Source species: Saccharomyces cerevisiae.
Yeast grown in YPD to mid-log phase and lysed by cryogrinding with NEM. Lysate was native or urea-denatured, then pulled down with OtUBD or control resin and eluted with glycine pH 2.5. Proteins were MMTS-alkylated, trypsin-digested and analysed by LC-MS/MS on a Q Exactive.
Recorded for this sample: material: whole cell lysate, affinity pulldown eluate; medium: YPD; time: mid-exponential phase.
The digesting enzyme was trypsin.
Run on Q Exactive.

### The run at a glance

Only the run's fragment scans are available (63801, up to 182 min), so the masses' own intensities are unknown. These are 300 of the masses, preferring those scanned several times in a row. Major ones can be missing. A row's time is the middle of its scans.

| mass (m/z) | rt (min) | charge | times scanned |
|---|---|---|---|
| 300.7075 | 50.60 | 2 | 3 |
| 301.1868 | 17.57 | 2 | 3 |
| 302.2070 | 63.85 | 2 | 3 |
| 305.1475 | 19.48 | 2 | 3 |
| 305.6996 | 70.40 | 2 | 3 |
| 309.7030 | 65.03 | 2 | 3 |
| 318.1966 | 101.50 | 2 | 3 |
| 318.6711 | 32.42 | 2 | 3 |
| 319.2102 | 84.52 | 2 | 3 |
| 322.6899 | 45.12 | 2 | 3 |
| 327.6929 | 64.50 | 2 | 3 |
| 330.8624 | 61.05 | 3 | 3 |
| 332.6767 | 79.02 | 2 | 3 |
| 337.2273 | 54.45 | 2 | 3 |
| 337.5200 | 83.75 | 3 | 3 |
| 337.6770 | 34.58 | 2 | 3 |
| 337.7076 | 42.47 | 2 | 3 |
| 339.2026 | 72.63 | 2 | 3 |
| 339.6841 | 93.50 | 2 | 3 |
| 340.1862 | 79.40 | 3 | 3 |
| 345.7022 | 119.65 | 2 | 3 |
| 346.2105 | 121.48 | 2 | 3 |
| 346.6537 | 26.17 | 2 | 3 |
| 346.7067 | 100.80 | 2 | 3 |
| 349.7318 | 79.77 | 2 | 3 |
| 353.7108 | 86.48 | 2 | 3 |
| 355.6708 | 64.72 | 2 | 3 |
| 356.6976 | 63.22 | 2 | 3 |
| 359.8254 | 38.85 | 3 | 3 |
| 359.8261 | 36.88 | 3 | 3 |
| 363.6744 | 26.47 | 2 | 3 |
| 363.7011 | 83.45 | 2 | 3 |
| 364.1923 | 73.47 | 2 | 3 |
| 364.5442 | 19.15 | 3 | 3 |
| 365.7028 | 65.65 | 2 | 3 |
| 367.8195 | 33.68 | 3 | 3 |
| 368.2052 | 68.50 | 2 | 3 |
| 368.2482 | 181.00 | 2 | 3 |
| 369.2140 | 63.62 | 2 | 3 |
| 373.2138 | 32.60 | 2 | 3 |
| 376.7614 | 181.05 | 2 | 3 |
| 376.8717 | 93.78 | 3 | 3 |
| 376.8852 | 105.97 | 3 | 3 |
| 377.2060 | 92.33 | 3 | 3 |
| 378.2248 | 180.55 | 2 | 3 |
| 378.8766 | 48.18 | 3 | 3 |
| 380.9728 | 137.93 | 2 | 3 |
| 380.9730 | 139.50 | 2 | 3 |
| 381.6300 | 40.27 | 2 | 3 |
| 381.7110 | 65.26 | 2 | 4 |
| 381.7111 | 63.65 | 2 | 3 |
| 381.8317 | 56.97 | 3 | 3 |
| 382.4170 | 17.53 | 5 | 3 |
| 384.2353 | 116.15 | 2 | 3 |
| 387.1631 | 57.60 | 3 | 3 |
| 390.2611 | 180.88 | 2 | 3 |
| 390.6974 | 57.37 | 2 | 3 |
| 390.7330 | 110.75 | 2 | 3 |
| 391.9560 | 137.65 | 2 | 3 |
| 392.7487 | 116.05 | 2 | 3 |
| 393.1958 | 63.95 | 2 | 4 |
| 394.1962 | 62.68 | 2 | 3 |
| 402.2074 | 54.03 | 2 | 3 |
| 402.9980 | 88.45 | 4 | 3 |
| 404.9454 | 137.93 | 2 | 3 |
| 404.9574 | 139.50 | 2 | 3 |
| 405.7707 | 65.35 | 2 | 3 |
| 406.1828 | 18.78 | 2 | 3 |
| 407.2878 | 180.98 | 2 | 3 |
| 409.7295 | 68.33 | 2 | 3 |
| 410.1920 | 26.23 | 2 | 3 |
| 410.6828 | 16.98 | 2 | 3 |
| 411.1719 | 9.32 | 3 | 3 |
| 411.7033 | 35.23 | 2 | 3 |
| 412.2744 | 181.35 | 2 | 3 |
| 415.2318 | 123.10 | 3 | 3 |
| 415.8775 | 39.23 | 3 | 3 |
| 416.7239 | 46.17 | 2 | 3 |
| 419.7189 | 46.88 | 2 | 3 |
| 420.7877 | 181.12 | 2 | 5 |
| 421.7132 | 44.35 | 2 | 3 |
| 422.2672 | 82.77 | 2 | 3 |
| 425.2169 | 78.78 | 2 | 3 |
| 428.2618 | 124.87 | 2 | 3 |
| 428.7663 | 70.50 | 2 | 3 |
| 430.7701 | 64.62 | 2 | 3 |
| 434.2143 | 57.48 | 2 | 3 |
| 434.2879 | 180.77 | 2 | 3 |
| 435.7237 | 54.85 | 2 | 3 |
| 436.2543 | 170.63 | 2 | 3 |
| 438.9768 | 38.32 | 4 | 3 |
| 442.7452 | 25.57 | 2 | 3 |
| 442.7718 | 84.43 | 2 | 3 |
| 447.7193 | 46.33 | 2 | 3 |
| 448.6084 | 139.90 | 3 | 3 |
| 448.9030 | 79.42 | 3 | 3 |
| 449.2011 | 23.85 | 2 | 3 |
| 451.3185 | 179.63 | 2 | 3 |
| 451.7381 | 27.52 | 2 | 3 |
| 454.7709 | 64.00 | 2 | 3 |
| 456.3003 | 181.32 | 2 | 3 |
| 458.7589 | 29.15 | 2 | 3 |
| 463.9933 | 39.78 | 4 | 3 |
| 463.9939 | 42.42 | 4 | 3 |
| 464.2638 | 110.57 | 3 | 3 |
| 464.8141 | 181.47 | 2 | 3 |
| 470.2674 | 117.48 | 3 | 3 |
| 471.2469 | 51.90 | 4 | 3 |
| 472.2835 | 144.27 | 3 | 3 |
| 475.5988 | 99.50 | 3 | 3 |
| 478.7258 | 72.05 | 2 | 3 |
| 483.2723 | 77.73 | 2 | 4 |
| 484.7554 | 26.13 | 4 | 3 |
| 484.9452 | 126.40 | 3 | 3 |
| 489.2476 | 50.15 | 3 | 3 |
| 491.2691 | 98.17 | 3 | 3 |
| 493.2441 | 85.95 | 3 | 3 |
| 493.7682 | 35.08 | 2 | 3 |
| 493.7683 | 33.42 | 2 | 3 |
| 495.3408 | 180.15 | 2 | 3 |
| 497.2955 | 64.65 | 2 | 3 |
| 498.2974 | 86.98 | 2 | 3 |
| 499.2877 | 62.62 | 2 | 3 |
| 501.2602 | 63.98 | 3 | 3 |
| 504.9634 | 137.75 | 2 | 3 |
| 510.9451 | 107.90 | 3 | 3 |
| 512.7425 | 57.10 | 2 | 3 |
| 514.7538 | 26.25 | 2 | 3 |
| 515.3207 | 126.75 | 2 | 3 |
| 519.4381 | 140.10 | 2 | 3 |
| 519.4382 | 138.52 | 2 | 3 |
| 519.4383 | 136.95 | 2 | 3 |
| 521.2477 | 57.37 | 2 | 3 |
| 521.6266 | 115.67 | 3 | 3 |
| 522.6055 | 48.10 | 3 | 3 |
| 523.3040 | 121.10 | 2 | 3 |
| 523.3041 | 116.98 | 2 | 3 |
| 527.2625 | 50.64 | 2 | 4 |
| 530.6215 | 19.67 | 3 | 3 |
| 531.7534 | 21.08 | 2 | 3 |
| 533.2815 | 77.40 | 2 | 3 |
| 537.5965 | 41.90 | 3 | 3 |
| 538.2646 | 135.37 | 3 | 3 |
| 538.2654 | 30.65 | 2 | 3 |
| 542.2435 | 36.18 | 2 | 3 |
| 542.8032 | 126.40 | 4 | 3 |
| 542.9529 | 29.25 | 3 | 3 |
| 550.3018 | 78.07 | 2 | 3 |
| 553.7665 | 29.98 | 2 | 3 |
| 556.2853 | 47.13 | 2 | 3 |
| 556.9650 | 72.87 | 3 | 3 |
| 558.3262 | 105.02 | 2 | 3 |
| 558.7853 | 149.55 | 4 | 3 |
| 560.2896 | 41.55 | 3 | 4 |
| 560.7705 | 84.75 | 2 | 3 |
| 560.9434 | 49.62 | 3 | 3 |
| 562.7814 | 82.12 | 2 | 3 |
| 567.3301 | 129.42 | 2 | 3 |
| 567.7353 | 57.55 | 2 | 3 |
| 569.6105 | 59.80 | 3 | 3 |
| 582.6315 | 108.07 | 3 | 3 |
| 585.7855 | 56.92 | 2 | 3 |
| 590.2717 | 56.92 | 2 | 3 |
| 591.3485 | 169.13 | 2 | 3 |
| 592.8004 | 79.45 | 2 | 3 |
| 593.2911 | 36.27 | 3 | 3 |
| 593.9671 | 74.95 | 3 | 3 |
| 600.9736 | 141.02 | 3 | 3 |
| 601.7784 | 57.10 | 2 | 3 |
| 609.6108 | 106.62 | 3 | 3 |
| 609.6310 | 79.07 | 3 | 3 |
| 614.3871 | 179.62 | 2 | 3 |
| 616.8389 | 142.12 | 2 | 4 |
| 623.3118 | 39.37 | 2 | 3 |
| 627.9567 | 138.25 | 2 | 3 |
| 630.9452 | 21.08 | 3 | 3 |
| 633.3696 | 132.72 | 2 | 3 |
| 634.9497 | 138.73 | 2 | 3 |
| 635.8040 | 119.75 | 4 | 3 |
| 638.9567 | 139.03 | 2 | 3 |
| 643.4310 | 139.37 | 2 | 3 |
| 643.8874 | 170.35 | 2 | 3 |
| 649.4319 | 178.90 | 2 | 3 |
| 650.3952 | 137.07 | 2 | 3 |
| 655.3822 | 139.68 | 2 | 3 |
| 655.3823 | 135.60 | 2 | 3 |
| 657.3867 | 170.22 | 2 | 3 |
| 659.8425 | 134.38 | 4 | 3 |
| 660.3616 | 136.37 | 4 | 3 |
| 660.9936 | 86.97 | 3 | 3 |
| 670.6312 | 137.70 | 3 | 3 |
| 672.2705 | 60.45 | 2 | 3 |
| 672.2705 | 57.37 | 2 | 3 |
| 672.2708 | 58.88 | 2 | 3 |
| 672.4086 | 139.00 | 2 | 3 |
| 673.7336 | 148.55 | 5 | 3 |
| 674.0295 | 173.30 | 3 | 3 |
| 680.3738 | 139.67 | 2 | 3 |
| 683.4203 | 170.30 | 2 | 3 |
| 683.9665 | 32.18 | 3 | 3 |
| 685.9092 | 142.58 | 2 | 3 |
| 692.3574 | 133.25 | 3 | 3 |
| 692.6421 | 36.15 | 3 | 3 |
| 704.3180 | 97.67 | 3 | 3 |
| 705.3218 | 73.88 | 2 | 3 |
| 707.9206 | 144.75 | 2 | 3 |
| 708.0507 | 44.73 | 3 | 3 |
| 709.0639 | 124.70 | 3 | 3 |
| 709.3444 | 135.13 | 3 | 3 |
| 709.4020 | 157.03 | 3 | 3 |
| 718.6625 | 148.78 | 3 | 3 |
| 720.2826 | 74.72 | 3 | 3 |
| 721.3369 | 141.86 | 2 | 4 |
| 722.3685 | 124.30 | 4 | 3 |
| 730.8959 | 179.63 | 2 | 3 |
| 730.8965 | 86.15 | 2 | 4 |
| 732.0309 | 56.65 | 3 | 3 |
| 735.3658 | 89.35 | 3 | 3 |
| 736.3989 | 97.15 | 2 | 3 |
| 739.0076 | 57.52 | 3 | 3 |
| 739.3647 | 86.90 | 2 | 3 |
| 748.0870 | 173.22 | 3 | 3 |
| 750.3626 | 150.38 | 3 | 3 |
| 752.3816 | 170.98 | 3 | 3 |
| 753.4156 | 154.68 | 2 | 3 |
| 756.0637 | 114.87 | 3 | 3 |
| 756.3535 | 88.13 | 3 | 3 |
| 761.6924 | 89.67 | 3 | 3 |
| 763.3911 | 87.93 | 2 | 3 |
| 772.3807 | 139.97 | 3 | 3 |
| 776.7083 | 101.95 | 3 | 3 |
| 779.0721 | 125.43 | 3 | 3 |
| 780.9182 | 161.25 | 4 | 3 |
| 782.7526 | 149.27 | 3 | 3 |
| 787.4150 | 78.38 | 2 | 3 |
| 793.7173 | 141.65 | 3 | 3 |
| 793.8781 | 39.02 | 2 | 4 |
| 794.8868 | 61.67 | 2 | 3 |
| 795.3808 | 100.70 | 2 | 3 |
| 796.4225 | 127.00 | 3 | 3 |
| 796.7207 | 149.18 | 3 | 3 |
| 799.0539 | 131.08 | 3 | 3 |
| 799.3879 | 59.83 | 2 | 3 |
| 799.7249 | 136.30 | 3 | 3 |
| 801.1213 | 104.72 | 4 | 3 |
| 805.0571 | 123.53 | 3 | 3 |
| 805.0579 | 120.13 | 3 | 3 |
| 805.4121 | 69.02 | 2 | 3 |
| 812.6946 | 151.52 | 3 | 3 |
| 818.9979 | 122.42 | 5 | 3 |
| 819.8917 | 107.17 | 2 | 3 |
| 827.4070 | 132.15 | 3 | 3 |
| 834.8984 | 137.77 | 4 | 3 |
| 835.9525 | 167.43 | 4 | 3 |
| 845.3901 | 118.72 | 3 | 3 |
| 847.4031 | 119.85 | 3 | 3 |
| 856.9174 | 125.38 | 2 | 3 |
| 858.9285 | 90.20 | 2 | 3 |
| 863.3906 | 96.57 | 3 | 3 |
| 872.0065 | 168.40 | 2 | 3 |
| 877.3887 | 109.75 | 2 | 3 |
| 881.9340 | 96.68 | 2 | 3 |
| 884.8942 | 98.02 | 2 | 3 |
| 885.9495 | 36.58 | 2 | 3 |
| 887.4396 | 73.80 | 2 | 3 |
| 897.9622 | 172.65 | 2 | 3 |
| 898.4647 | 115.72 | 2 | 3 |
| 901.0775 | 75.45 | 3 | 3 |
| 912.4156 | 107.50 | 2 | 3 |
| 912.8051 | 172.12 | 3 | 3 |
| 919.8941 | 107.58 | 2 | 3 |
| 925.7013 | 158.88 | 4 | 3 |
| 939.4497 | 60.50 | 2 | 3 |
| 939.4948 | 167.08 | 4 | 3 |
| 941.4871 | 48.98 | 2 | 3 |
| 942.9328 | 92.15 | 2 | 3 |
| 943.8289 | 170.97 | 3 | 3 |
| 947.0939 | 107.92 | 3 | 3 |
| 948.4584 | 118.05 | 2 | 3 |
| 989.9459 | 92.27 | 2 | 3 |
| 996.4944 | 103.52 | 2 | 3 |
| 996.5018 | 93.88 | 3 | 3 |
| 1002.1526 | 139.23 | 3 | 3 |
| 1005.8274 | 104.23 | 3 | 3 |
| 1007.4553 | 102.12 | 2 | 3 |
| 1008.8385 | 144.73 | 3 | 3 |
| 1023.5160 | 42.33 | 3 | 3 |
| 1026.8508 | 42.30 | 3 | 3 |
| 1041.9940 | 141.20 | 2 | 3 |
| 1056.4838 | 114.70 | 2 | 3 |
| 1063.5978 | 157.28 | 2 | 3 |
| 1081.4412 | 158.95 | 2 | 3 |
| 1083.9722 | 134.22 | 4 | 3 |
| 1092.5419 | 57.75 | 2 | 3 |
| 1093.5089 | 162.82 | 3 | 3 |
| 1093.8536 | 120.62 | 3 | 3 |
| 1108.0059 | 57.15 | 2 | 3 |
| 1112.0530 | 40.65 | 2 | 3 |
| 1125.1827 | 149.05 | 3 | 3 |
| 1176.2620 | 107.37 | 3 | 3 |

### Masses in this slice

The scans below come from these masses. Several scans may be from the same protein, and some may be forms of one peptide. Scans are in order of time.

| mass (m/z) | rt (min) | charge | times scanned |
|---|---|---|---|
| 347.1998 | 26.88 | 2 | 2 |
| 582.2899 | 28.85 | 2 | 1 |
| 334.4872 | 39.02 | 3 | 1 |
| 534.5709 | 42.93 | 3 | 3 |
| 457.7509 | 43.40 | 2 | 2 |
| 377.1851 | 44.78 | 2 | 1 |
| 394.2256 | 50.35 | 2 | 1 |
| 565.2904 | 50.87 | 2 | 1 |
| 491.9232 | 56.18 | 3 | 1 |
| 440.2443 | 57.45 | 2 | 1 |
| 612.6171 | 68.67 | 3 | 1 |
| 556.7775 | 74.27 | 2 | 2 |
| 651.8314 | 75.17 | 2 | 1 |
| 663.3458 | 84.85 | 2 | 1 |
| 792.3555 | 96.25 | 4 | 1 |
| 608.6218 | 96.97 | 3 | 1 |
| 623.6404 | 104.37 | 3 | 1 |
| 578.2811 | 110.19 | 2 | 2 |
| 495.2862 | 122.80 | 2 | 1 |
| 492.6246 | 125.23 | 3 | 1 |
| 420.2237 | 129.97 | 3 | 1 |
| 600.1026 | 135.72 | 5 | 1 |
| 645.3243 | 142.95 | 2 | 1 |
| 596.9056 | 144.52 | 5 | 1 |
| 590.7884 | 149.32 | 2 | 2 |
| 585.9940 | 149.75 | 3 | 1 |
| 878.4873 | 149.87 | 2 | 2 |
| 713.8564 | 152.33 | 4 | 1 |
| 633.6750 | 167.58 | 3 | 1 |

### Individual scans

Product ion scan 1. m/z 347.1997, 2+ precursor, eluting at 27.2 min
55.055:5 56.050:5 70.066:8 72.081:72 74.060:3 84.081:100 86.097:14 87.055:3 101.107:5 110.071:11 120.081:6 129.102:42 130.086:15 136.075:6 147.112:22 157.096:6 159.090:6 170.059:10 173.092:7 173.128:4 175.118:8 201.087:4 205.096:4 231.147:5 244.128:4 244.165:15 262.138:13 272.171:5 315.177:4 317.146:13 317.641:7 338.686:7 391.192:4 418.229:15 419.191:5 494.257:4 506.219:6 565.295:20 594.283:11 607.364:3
Putative peptide: TLGFGAK
How sure: 0.60
Could also be: something else (prob. 0.40)
Ion assignments: y1 = 147.11; y1-H2O = 129.10; y1-NH3 = 130.09; a1 = 74.06; a3 = 244.17; p-NH3²⁺ = 338.69; imm(K-NH3) = 84.08; imm(L/I) = 86.10; imm(K) = 101.11; imm(F) = 120.08

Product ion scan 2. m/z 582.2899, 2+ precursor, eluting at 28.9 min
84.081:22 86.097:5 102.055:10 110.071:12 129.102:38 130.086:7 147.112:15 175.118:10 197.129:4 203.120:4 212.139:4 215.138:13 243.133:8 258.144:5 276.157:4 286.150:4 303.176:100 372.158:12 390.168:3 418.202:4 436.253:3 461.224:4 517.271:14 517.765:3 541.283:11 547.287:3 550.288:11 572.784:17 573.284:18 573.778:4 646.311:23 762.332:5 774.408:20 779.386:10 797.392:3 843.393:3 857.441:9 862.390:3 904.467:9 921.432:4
Putative peptide: ELM(ox)KEVDQR
How sure: 0.99
Ion assignments: y1 = 175.12; y2 = 303.18; y3 = 418.20; y4 = 517.27; y5 = 646.31; y6 = 774.41; y7²⁺ = 461.22; y8²⁺ = 517.77; b2 = 243.13; b3 = 390.17; y2-NH3 = 286.15; y7-CH4SO = 857.44; b3-H2O = 372.16; b7-H2O = 843.39; a1 = 102.06; a2 = 215.14; p-CH4SO²⁺ = 550.29; p-H2O²⁺ = 573.28; p-NH3²⁺ = 573.78; int(KE) = 258.14; imm(K-NH3) = 84.08; imm(L/I) = 86.10

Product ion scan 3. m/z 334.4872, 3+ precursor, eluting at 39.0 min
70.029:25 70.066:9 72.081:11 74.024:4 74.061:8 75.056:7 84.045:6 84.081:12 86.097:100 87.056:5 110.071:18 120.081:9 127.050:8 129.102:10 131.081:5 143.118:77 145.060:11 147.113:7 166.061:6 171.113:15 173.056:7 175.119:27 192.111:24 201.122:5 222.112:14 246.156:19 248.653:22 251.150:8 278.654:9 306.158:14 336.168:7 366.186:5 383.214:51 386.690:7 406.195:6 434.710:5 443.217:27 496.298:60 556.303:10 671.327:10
Putative peptide: N(deam)GGTDIHMR
How sure: 0.98
Ion assignments: y1 = 175.12; y2 = 306.16; y3 = 443.22; y3²⁺ = 222.11; y4 = 556.30; y4²⁺ = 278.65; y5 = 671.33; y5²⁺ = 336.17; y6²⁺ = 386.69; b2 = 173.06; y7-H2O²⁺ = 406.20; y8-H2O²⁺ = 434.71; a2 = 145.06; imm(T) = 74.06; imm(L/I) = 86.10; imm(H) = 110.07

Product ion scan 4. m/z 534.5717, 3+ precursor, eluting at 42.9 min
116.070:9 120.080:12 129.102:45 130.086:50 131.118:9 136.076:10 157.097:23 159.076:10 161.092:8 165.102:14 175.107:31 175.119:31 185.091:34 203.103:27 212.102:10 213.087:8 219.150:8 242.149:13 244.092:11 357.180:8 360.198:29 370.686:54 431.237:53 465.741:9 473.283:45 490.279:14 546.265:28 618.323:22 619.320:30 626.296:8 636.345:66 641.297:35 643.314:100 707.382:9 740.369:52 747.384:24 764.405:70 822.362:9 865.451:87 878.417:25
Putative peptide: no reliable match

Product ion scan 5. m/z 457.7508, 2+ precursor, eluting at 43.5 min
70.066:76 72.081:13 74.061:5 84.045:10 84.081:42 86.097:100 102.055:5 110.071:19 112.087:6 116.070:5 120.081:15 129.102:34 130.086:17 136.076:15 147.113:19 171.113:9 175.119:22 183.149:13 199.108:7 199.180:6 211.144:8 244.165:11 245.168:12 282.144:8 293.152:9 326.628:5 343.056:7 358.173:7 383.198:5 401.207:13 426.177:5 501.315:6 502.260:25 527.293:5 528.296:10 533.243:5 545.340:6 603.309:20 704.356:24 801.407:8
Putative peptide: LPTTPTER
How sure: 0.99
Ion assignments: y1 = 175.12; y4 = 502.26; y5 = 603.31; y6 = 704.36; y7 = 801.41; y7²⁺ = 401.21; b2 = 211.14; y5-H2O²⁺ = 293.15; a2 = 183.15; int(PT-CO) = 171.11; int(PT) = 199.11; imm(P) = 70.07; imm(T) = 74.06; imm(E-H2O) = 84.05; imm(L/I) = 86.10; imm(E) = 102.06; imm(R-NH3) = 112.09

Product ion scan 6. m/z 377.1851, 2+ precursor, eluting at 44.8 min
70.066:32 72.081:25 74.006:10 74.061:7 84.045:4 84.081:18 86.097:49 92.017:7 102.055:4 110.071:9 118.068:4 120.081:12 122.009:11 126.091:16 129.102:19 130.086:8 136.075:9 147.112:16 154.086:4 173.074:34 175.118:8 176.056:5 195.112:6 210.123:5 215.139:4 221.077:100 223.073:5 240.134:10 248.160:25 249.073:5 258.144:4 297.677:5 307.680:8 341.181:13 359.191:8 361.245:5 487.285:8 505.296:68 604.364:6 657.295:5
Putative peptide: C(mmts)VGSLTK
How sure: 0.99
Ion assignments: y1 = 147.11; y2 = 248.16; y3 = 361.25; y5 = 505.30; y6 = 604.36; b2 = 249.07; y1-H2O = 129.10; y1-NH3 = 130.09; y5-H2O = 487.29; a1 = 122.01; a2 = 221.08; int(LT) = 215.14; int(GSL-H2O) = 240.13; int(GSL) = 258.14; int(GSLT) = 359.19; imm(V) = 72.08; imm(T) = 74.06; imm(K-NH3) = 84.08; imm(L/I) = 86.10

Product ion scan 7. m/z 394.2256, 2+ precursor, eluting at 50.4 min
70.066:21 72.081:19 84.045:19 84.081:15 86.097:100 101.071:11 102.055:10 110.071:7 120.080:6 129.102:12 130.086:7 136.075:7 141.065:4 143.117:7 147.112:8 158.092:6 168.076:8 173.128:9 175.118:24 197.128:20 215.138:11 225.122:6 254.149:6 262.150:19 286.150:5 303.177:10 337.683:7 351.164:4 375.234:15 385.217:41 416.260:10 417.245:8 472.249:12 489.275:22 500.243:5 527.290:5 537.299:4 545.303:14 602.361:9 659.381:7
Putative peptide: QGLNLSR
How sure: 0.99
Ion assignments: y1 = 175.12; y2 = 262.15; y3 = 375.23; y4 = 489.28; y5 = 602.36; y6 = 659.38; y4-NH3 = 472.25; b2-H2O = 168.08; a1 = 101.07; a2 = 158.09; p-H2O²⁺ = 385.22; imm(Q-NH3) = 84.05; imm(L/I) = 86.10

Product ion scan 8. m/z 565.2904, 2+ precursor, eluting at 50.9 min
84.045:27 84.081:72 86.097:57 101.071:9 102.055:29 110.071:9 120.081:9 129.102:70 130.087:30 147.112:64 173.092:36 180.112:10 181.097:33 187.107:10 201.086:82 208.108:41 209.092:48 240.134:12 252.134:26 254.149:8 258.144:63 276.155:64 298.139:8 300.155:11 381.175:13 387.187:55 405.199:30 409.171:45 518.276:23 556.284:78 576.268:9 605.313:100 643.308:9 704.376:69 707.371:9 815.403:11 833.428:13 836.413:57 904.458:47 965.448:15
Putative peptide: QPAEVSIEEK
How sure: 0.99
Ion assignments: y1 = 147.11; y2 = 276.16; y3 = 405.20; y4 = 518.28; y5 = 605.31; y6 = 704.38; y7 = 833.43; y8 = 904.46; y1-H2O = 129.10; y1-NH3 = 130.09; y2-H2O = 258.14; y3-H2O = 387.19; y7-H2O = 815.40; b2-H2O = 208.11; b2-NH3 = 209.09; b4-NH3 = 409.17; b7-H2O = 707.37; b8-H2O = 836.41; b9-H2O = 965.45; a1 = 101.07; p-H2O²⁺ = 556.28; int(AE-CO) = 173.09; int(VS) = 187.11; int(AE) = 201.09; int(PAE) = 298.14; int(AEV) = 300.16; imm(E-H2O) = 84.05; imm(K-NH3) = 84.08; imm(L/I) = 86.10; imm(E) = 102.06

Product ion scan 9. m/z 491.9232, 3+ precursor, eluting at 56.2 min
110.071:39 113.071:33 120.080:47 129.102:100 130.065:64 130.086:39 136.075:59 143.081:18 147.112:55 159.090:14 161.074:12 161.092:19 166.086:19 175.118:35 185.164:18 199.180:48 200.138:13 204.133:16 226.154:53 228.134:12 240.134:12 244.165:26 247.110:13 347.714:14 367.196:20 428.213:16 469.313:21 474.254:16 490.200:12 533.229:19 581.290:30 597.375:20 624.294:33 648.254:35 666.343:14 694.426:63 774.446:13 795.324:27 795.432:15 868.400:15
Putative peptide: LLNDDEASREAIK
How sure: 0.90
Ion assignments: y1 = 147.11; y7 = 774.45; y11²⁺ = 624.29; y1-H2O = 129.10; y1-NH3 = 130.09; a2 = 199.18

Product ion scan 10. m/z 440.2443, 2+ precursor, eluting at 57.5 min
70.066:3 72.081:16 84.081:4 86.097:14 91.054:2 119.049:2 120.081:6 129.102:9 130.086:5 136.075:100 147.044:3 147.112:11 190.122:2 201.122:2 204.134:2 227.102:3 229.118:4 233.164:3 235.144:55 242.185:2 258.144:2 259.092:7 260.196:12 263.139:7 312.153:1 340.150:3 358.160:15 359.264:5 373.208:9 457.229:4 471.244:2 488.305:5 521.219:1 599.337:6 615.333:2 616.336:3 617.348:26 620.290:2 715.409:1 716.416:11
Putative peptide: YVEEVIK
How sure: 0.99
Ion assignments: y1 = 147.11; y2 = 260.20; y3 = 359.26; y4 = 488.31; y5 = 617.35; y6 = 716.42; b2 = 263.14; b4 = 521.22; b5 = 620.29; y1-H2O = 129.10; y1-NH3 = 130.09; y2-H2O = 242.19; y5-H2O = 599.34; a2 = 235.14; int(VE-CO) = 201.12; int(VE) = 229.12; int(EE) = 259.09; int(VEE-H2O) = 340.15; int(VEE) = 358.16; int(VEEV) = 457.23; int(EEVI) = 471.24; imm(V) = 72.08; imm(K-NH3) = 84.08; imm(L/I) = 86.10; imm(Y) = 136.08

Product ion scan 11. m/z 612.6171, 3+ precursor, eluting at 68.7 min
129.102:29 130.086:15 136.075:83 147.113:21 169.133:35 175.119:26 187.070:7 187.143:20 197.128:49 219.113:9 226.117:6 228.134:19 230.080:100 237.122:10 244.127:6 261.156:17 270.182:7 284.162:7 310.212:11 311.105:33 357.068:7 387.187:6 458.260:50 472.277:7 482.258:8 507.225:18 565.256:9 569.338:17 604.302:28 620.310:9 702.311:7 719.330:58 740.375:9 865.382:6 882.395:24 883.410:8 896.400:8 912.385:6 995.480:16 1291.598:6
Putative peptide: YM(ox)PVISGSTYDNTQNK with an M+2 precursor
How sure: 0.99
Ion assignments: y1 = 147.11; y2 = 261.16; y5 = 604.30; y6 = 719.33; y7 = 882.40; b2 = 311.11; b4 = 507.23; b5 = 620.31; y1-H2O = 129.10; y1-NH3 = 130.09; y2-NH3 = 244.13; y4-NH3²⁺ = 237.12; y6-NH3 = 702.31; int(PV-CO) = 169.13; int(PV) = 197.13; int(PVI) = 310.21; imm(Y) = 136.08

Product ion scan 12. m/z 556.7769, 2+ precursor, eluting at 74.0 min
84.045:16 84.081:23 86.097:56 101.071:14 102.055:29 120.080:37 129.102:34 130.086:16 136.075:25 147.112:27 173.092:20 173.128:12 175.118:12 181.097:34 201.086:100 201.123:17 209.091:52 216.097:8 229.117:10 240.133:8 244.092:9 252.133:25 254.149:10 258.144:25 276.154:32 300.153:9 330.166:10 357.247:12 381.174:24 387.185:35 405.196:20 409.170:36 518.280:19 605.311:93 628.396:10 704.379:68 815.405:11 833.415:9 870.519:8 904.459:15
Relative to scan 8, this peptide measures about 17.03 Da lighter. Shared peaks include that scan's y1, y2, y3, y4, y5, y6, y7 and y8.
Putative peptide: (pyro)-QPAEVSIEEK
How sure: 0.99
Ion assignments: y1 = 147.11; y2 = 276.15; y3 = 405.20; y4 = 518.28; y5 = 605.31; y6 = 704.38; y7 = 833.42; y8 = 904.46; b2 = 209.09; b4 = 409.17; y1-H2O = 129.10; y1-NH3 = 130.09; y2-H2O = 258.14; y3-H2O = 387.19; y7-H2O = 815.41; a1 = 84.05; a2 = 181.10; a3 = 252.13; a4 = 381.17; int(AE-CO) = 173.09; int(SI-CO) = 173.13; int(AE) = 201.09; int(SI) = 201.12; int(EV) = 229.12; int(AEV) = 300.15; int(SIE) = 330.17; imm(K-NH3) = 84.08; imm(L/I) = 86.10; imm(Q) = 101.07; imm(E) = 102.06

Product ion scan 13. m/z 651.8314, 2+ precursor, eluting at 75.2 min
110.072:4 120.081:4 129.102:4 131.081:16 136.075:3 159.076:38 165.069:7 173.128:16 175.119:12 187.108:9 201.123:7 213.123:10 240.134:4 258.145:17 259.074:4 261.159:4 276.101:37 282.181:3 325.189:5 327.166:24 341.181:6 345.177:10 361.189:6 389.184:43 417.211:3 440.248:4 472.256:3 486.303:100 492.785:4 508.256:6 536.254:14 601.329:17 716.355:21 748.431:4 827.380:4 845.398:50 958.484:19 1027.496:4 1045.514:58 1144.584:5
Putative peptide: SAVSIEDDPTIR
How sure: 0.99
Ion assignments: y1 = 175.12; y4 = 486.30; y5 = 601.33; y6 = 716.36; y7 = 845.40; y8 = 958.48; y9 = 1045.51; y10 = 1144.58; b2 = 159.08; b3 = 258.15; b4 = 345.18; y9-H2O = 1027.50; b3-H2O = 240.13; b4-H2O = 327.17; b5-H2O = 440.25; a2 = 131.08; int(SI-CO) = 173.13; int(VS) = 187.11; int(SI) = 201.12

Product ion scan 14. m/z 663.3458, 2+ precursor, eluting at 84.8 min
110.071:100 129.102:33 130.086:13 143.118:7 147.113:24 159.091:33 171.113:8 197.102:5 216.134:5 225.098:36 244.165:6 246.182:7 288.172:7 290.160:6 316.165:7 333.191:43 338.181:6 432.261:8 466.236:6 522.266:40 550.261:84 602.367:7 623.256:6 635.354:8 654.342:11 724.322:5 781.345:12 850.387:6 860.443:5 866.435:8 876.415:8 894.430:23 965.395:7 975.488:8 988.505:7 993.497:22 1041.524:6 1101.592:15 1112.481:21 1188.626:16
Putative peptide: HSIQEEGLVWK
How sure: 0.99
Ion assignments: y1 = 147.11; y2 = 333.19; y3 = 432.26; y5 = 602.37; y7 = 860.44; y8 = 988.51; y9 = 1101.59; y10 = 1188.63; b2 = 225.10; b3 = 338.18; b4 = 466.24; b6 = 724.32; b7 = 781.35; b8 = 894.43; b9 = 993.50; y1-H2O = 129.10; y1-NH3 = 130.09; y2-NH3 = 316.17; b8-H2O = 876.42; b9-H2O = 975.49; a2 = 197.10; a8 = 866.44; p-H2O²⁺ = 654.34; int(GL-CO) = 143.12; int(GL) = 171.11; imm(H) = 110.07; imm(W) = 159.09

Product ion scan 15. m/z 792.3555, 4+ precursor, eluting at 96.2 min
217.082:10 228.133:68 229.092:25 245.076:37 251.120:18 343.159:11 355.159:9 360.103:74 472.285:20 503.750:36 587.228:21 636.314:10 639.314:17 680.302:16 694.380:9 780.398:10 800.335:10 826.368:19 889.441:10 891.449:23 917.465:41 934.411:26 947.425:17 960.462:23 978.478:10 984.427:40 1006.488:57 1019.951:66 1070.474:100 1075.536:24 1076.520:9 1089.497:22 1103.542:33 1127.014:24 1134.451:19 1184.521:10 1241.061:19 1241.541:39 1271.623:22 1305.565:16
Putative peptide: NIDEDVNNLTATTDEEDRDPESQKFDR
How sure: 0.90
Ion assignments: y6 = 780.40; y8 = 1006.49; y8²⁺ = 503.75; y10²⁺ = 639.31; y16²⁺ = 984.43; y17²⁺ = 1019.95; y17³⁺ = 680.30; y18²⁺ = 1070.47; y19²⁺ = 1127.01; y21²⁺ = 1241.06; b2 = 228.13; b3 = 343.16; b5 = 587.23; b7 = 800.34; int(TD) = 217.08; int(NN) = 229.09; int(DE) = 245.08; int(DED) = 360.10

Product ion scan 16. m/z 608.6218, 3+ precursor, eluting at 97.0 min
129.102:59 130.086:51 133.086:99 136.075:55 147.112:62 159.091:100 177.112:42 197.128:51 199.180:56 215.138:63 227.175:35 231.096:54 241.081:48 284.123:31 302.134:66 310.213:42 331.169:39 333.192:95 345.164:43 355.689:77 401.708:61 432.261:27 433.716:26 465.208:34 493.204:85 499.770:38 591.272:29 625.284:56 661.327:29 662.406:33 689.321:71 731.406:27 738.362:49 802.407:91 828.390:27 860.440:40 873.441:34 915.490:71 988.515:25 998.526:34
Against scan 14, the neutral mass is about 498.17 Da heavier. The peaks in common include that scan's y1, y2, y3, y7 and y8.
Putative peptide: FDRHS(ph)IQEEGLVWK
How sure: 0.95
Ion assignments: y1 = 147.11; y2 = 333.19; y3 = 432.26; y6 = 731.41; y7 = 860.44; y8 = 988.52; y1-H2O = 129.10; y1-NH3 = 130.09; b5-H3PO4 = 625.28; b6-H3PO4 = 738.36; b7-H3PO4²⁺ = 433.72; b10-H3PO4²⁺ = 591.27; imm(W) = 159.09

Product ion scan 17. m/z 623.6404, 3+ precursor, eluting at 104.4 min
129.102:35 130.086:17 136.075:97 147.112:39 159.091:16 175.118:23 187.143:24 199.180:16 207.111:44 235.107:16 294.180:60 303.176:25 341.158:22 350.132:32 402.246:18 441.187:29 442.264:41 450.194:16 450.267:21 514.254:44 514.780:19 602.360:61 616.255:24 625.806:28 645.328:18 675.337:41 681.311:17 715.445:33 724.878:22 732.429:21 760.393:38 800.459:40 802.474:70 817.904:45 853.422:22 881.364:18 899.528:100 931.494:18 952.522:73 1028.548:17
Putative peptide: YADAVVGVAGEGLNVEQR, carrying a sodium ion in place of a proton (+21.982 Da) at an undetermined site
How sure: 0.90
Ion assignments: y1 = 175.12; y2 = 303.18; y5 = 645.33; y12²⁺ = 625.81; y13²⁺ = 675.34; y14²⁺ = 724.88; y15²⁺ = 760.39; y16²⁺ = 817.90; y17²⁺ = 853.42; b2 = 235.11; b3 = 350.13; y4-NH3 = 514.25; a2 = 207.11; imm(Y) = 136.08

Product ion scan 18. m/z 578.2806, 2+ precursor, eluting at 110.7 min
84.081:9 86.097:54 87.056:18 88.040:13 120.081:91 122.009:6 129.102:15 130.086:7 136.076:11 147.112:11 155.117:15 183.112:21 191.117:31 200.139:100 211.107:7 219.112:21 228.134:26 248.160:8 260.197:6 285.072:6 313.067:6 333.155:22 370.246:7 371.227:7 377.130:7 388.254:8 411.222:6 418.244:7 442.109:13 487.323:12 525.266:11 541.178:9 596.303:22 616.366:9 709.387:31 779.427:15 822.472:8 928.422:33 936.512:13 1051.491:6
Putative peptide: NLC(mmts)YEVQIK
How sure: 0.99
Ion assignments: y1 = 147.11; y2 = 260.20; y3 = 388.25; y4 = 487.32; y5 = 616.37; y6 = 779.43; y7 = 928.42; b2 = 228.13; b3 = 377.13; y1-H2O = 129.10; y1-NH3 = 130.09; y3-H2O = 370.25; y3-NH3 = 371.23; b2-NH3 = 211.11; a1 = 87.06; a2 = 200.14; int(C(mmts)Y-CO) = 285.07; int(C(mmts)Y) = 313.07; int(C(mmts)YE) = 442.11; int(C(mmts)YEV) = 541.18; imm(K-NH3) = 84.08; imm(L/I) = 86.10; imm(Y) = 136.08

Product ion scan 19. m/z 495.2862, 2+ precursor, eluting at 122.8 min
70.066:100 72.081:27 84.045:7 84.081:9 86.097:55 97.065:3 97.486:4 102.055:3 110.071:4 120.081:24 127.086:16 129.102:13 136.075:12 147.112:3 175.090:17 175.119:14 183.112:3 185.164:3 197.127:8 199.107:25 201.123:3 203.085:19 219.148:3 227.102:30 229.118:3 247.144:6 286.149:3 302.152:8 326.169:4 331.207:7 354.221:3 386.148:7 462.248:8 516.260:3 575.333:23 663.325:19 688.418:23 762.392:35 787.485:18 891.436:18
Putative peptide: AMVLLMGVR
How sure: 0.99
Ion assignments: y1 = 175.12; y3 = 331.21; y4 = 462.25; y5 = 575.33; y6 = 688.42; y7 = 787.49; b2 = 203.09; b3 = 302.15; a2 = 175.09; imm(V) = 72.08; imm(L/I) = 86.10

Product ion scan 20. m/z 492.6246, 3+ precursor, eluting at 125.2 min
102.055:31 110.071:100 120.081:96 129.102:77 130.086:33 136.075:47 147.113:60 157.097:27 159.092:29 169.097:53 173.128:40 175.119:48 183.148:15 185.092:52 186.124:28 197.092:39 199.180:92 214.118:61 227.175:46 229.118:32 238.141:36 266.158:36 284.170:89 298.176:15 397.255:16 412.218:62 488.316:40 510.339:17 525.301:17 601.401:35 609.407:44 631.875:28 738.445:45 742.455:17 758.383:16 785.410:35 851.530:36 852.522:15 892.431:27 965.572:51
Putative peptide: VNPSINIEVLIHK
How sure: 0.99
Ion assignments: y1 = 147.11; y2 = 284.17; y3 = 397.26; y4 = 510.34; y5 = 609.41; y6 = 738.45; y7 = 851.53; y8 = 965.57; y11²⁺ = 631.88; b2 = 214.12; y1-H2O = 129.10; y1-NH3 = 130.09; b2-NH3 = 197.09; a2 = 186.12; int(PSI) = 298.18; int(NPSI) = 412.22; int(PSINI) = 525.30; imm(E) = 102.06; imm(H) = 110.07

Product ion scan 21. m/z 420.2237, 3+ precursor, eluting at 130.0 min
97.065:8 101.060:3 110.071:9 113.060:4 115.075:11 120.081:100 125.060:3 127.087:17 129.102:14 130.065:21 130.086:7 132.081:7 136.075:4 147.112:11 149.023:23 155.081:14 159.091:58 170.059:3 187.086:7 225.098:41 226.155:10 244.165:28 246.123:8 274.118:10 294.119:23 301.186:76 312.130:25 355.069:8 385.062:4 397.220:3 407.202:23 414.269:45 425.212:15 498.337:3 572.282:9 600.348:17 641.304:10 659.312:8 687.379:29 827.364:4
Putative peptide: SHSIFSWLGPK
How sure: 0.99
Ion assignments: y1 = 147.11; y2 = 244.17; y3 = 301.19; y4 = 414.27; y5 = 600.35; y6 = 687.38; b2 = 225.10; b3 = 312.13; b4 = 425.21; b5 = 572.28; b6 = 659.31; y1-H2O = 129.10; y1-NH3 = 130.09; y2-H2O = 226.16; b3-H2O = 294.12; b4-H2O = 407.20; b6-H2O = 641.30; a4 = 397.22; int(GP-CO) = 127.09; int(GP) = 155.08; int(SW-CO) = 246.12; int(SW) = 274.12; imm(H) = 110.07; imm(F) = 120.08; imm(W) = 159.09

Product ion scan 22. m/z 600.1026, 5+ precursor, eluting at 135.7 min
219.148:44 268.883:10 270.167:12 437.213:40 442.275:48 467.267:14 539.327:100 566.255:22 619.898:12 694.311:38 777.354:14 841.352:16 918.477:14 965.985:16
Putative peptide: KLANHGQAILC(mmts)TIHQPSAILM(ox)QEFDR
How sure: 0.60
Could also be: something else (prob. 0.40)
Ion assignments: y3 = 437.21; y4 = 566.26; y5 = 694.31; y6 = 841.35; b9²⁺ = 467.27; y6-CH4SO = 777.35

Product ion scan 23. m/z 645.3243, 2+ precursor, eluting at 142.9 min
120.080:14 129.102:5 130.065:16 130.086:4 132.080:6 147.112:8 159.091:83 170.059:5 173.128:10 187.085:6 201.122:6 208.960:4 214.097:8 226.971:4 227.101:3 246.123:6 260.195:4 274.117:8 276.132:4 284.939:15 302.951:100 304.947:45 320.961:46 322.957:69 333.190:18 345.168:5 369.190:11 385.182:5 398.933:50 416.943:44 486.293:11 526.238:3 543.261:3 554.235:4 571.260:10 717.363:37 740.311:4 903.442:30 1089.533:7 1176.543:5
Putative peptide: LSWWGNNVWK
How sure: 0.99
Ion assignments: y1 = 147.11; y2 = 333.19; y6 = 717.36; y7 = 903.44; y9 = 1176.54; b2 = 201.12; y1-H2O = 129.10; y1-NH3 = 130.09; b3-H2O = 369.19; a2 = 173.13; int(GNNV) = 385.18; imm(W) = 159.09

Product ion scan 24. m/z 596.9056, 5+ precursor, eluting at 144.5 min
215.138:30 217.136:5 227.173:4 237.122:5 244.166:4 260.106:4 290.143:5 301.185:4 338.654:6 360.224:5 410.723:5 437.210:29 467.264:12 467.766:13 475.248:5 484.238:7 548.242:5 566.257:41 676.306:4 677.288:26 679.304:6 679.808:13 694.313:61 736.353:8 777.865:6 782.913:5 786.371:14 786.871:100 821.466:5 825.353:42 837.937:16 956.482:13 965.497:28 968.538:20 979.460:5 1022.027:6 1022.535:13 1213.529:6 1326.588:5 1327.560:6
Putative peptide: KLANHGQAILC(mmts)TIHQPSAILMQEFDR
How sure: 0.90
Ion assignments: y2 = 290.14; y3 = 437.21; y4 = 566.26; y5 = 694.31; y6 = 825.35; y13²⁺ = 786.37; b8²⁺ = 410.72; b9²⁺ = 467.26; b15²⁺ = 837.94; b18²⁺ = 965.50; b19²⁺ = 1022.03; y4-H2O = 548.24; y5-H2O = 676.31; y5-NH3 = 677.29; y5-H2O²⁺ = 338.65; y13-NH3²⁺ = 777.87; b18-H2O²⁺ = 956.48; int(TI) = 215.14; int(IL) = 227.17; int(MQ) = 260.11; b9²⁺ 13C = 467.77; b19²⁺ 13C = 1022.54

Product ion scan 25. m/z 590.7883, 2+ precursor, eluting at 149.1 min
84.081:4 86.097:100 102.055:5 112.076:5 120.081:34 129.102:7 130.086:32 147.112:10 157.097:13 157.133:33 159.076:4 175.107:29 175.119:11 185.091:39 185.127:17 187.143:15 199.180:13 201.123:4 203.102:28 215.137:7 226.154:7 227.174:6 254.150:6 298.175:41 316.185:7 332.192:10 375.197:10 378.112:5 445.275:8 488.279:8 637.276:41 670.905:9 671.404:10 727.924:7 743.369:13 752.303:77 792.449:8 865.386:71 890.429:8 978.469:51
Putative peptide: TTLLDC(mmts)LAER
How sure: 0.99
Ion assignments: y1 = 175.12; y3 = 375.20; y4 = 488.28; y5 = 637.28; y6 = 752.30; y7 = 865.39; y8 = 978.47; b2 = 203.10; b3 = 316.19; b2-H2O = 185.09; b3-H2O = 298.18; a2 = 175.11; int(LA-CO) = 157.13; int(LA) = 185.13; int(TL-CO) = 187.14; int(LL-CO) = 199.18; int(TL) = 215.14; int(LL) = 227.17; int(LDC(mmts)) = 378.11; imm(L/I) = 86.10; imm(E) = 102.06

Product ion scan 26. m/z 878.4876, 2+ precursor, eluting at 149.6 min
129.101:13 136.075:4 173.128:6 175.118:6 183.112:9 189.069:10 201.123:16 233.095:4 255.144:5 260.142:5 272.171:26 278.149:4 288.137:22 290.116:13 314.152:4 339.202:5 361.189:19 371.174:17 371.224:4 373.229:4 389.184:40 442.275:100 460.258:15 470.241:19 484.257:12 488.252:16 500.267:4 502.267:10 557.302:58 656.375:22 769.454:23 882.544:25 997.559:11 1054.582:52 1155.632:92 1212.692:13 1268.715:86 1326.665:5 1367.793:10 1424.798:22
Putative peptide: VTMGVITGDILVDGIPR
How sure: 0.99
Ion assignments: y1 = 175.12; y2 = 272.17; y4 = 442.28; y5 = 557.30; y6 = 656.38; y7 = 769.45; y8 = 882.54; y9 = 997.56; y10 = 1054.58; y11 = 1155.63; y12 = 1268.72; y13 = 1367.79; y14 = 1424.80; b2 = 201.12; b4 = 389.18; b5 = 488.25; y2-NH3 = 255.14; b2-H2O = 183.11; b3-H2O = 314.15; b4-H2O = 371.17; b5-H2O = 470.24; a2 = 173.13; a4 = 361.19; a5 = 460.26; int(MG) = 189.07; int(TM) = 233.10; int(MGV) = 288.14; int(TMG) = 290.12; int(GVIT) = 371.22

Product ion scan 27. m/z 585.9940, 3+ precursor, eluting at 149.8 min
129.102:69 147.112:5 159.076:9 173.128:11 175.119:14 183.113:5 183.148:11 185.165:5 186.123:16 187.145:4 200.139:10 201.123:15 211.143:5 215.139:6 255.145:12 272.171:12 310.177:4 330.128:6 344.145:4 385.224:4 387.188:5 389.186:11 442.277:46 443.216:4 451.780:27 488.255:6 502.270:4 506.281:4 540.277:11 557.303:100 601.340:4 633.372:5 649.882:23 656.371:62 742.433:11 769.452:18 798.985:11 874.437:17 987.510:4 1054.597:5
Same neutral mass as scan 26, at another charge and at about the same time. Recurring here: that scan's b5, y1, y2, y4, y5, y6, y7 and y10.
Putative peptide: VTMGVITGDILVDGIPR
How sure: 0.99
Ion assignments: y1 = 175.12; y2 = 272.17; y4 = 442.28; y5 = 557.30; y6 = 656.37; y7 = 769.45; y10 = 1054.60; b2 = 201.12; b4 = 389.19; b5 = 488.26; b6 = 601.34; b9 = 874.44; b10 = 987.51; y2-NH3 = 255.15; y5-NH3 = 540.28; b2-H2O = 183.11; a2 = 173.13; int(TG) = 159.08; int(IP-CO) = 183.15; int(IT-CO) = 187.15; int(IP) = 211.14; int(IT) = 215.14; int(ITGD) = 387.19

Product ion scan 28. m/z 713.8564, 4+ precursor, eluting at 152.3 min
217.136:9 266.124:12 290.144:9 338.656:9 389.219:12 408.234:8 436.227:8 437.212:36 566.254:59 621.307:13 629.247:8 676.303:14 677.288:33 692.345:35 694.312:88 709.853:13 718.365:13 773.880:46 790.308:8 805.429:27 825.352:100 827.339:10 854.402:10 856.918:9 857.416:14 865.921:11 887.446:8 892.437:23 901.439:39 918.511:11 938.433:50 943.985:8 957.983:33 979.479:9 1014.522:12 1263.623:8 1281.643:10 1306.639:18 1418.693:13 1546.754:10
Against scan 24, this peptide measures about 128.10 Da lighter. Shared peaks include scan 24's y2, y3, y4, y5 and y6. Shifted by that mass, divided by the ion's charge: that scan's b15²⁺ to 773.88 (b14²⁺ here), b18²⁺ to 901.44 (b17²⁺ here), b19²⁺ to 957.98 (b18²⁺ here).
Putative peptide: LANHGQAILC(mmts)TIHQPSAILMQEFDR
How sure: 0.99
Ion assignments: y2 = 290.14; y3 = 437.21; y4 = 566.25; y5 = 694.31; y6 = 825.35; y7 = 938.43; y11 = 1306.64; b4 = 436.23; b6 = 621.31; b7 = 692.35; b8 = 805.43; b9 = 918.51; b12 = 1281.64; b13 = 1418.69; b13²⁺ = 709.85; b14 = 1546.75; b14²⁺ = 773.88; b16²⁺ = 865.92; b17²⁺ = 901.44; b18²⁺ = 957.98; b19²⁺ = 1014.52; y5-H2O = 676.30; y5-NH3 = 677.29; y5-H2O²⁺ = 338.66; b12-H2O = 1263.62; b16-H2O²⁺ = 856.92; b16-NH3²⁺ = 857.42; b17-H2O²⁺ = 892.44; a4 = 408.23; int(HQ) = 266.12

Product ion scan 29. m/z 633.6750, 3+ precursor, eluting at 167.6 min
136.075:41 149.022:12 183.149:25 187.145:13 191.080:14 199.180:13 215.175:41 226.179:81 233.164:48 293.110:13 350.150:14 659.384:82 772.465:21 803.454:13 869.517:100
Putative peptide: LFEFYELSPLGNLLSR with an M+1 precursor
How sure: 0.60
Could also be: something else (prob. 0.40)
Ion assignments: y6 = 659.38; y7 = 772.47; y8 = 869.52; a2 = 233.16; imm(Y) = 136.08

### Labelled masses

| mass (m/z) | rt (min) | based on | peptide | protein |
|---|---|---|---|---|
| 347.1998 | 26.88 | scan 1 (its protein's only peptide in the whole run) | TLGFGAK (uncertain) | RIM15, if the peptide is right (rests on one peptide) |
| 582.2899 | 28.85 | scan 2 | ELM(ox)KEVDQR | PDR5 |
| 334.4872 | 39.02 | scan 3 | N(deam)GGTDIHMR | OPT1 |
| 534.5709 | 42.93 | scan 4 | not assigned | - |
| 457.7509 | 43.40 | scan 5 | LPTTPTER | GLK1 |
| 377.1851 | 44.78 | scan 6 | C(mmts)VGSLTK | PDR5 (or a close relative) |
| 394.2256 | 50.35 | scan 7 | QGLNLSR | OPT1 |
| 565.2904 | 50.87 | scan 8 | QPAEVSIEEK | PDR5 |
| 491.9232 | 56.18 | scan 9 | LLNDDEASREAIK | PDR5 |
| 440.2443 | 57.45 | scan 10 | YVEEVIK | PDR5 (or a close relative) |
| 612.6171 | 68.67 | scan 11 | YM(ox)PVISGSTYDNTQNK with an M+2 precursor | OPT1 |
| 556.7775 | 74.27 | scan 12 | (pyro)-QPAEVSIEEK | PDR5 |
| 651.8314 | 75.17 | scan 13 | SAVSIEDDPTIR | OPT1 |
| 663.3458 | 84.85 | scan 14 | HSIQEEGLVWK | OPT1 |
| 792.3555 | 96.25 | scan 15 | NIDEDVNNLTATTDEEDRDPESQKFDR | OPT1 |
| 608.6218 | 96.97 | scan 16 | FDRHS(ph)IQEEGLVWK | OPT1 |
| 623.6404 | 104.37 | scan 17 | YADAVVGVAGEGLNVEQR with a sodium ion in place of a proton (+21.982 Da); the site is not settled | PDR5 |
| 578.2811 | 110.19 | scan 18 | NLC(mmts)YEVQIK | PDR5 |
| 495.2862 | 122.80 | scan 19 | AMVLLMGVR | GTR2 |
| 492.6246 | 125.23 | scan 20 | VNPSINIEVLIHK | GTR2 |
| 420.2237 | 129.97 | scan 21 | SHSIFSWLGPK | YGR266W |
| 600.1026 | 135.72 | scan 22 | KLANHGQAILC(mmts)TIHQPSAILM(ox)QEFDR (uncertain) | PDR5, if the peptide is right |
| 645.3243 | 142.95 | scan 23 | LSWWGNNVWK | OPT1 |
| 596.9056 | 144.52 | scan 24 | KLANHGQAILC(mmts)TIHQPSAILMQEFDR | PDR5 |
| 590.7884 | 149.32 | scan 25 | TTLLDC(mmts)LAER | PDR5 (or a close relative) |
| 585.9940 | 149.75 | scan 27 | VTMGVITGDILVDGIPR | PDR5 (or a close relative) |
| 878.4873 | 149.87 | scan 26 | VTMGVITGDILVDGIPR | PDR5 (or a close relative) |
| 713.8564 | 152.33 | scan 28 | LANHGQAILC(mmts)TIHQPSAILMQEFDR | PDR5 |
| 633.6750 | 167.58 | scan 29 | LFEFYELSPLGNLLSR with an M+1 precursor (uncertain) | SPO14, if the peptide is right |

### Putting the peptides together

- Scans 2, 6, 8, 9, 10, 12, 17, 18, 24, 25, 26, 27 and 28: 11 peptides of Pleiotropic ABC efflux transporter of multiple drugs (PDR5, P33302). These scans cover residues 459-480, 655-661, 873-881, 912-938, 973-982, 985-991, 998-1015 and 1055-1080 of its 1511 residues. 4 of the peptides could also come from a close relative. Scan 22 may belong here too.
- Scans 3, 7, 11, 13, 14, 15, 16 and 23: 8 peptides of Oligopeptide transporter 1 (OPT1, P40897). These scans cover residues 39-76, 92-103, 383-398, 463-471, 571-577 and 765-774 of its 799 residues.
- Scans 19 and 20: 2 peptides of GTP-binding protein GTR2 (GTR2, P53290). These scans cover residues 10-18 and 113-125 of its 341 residues.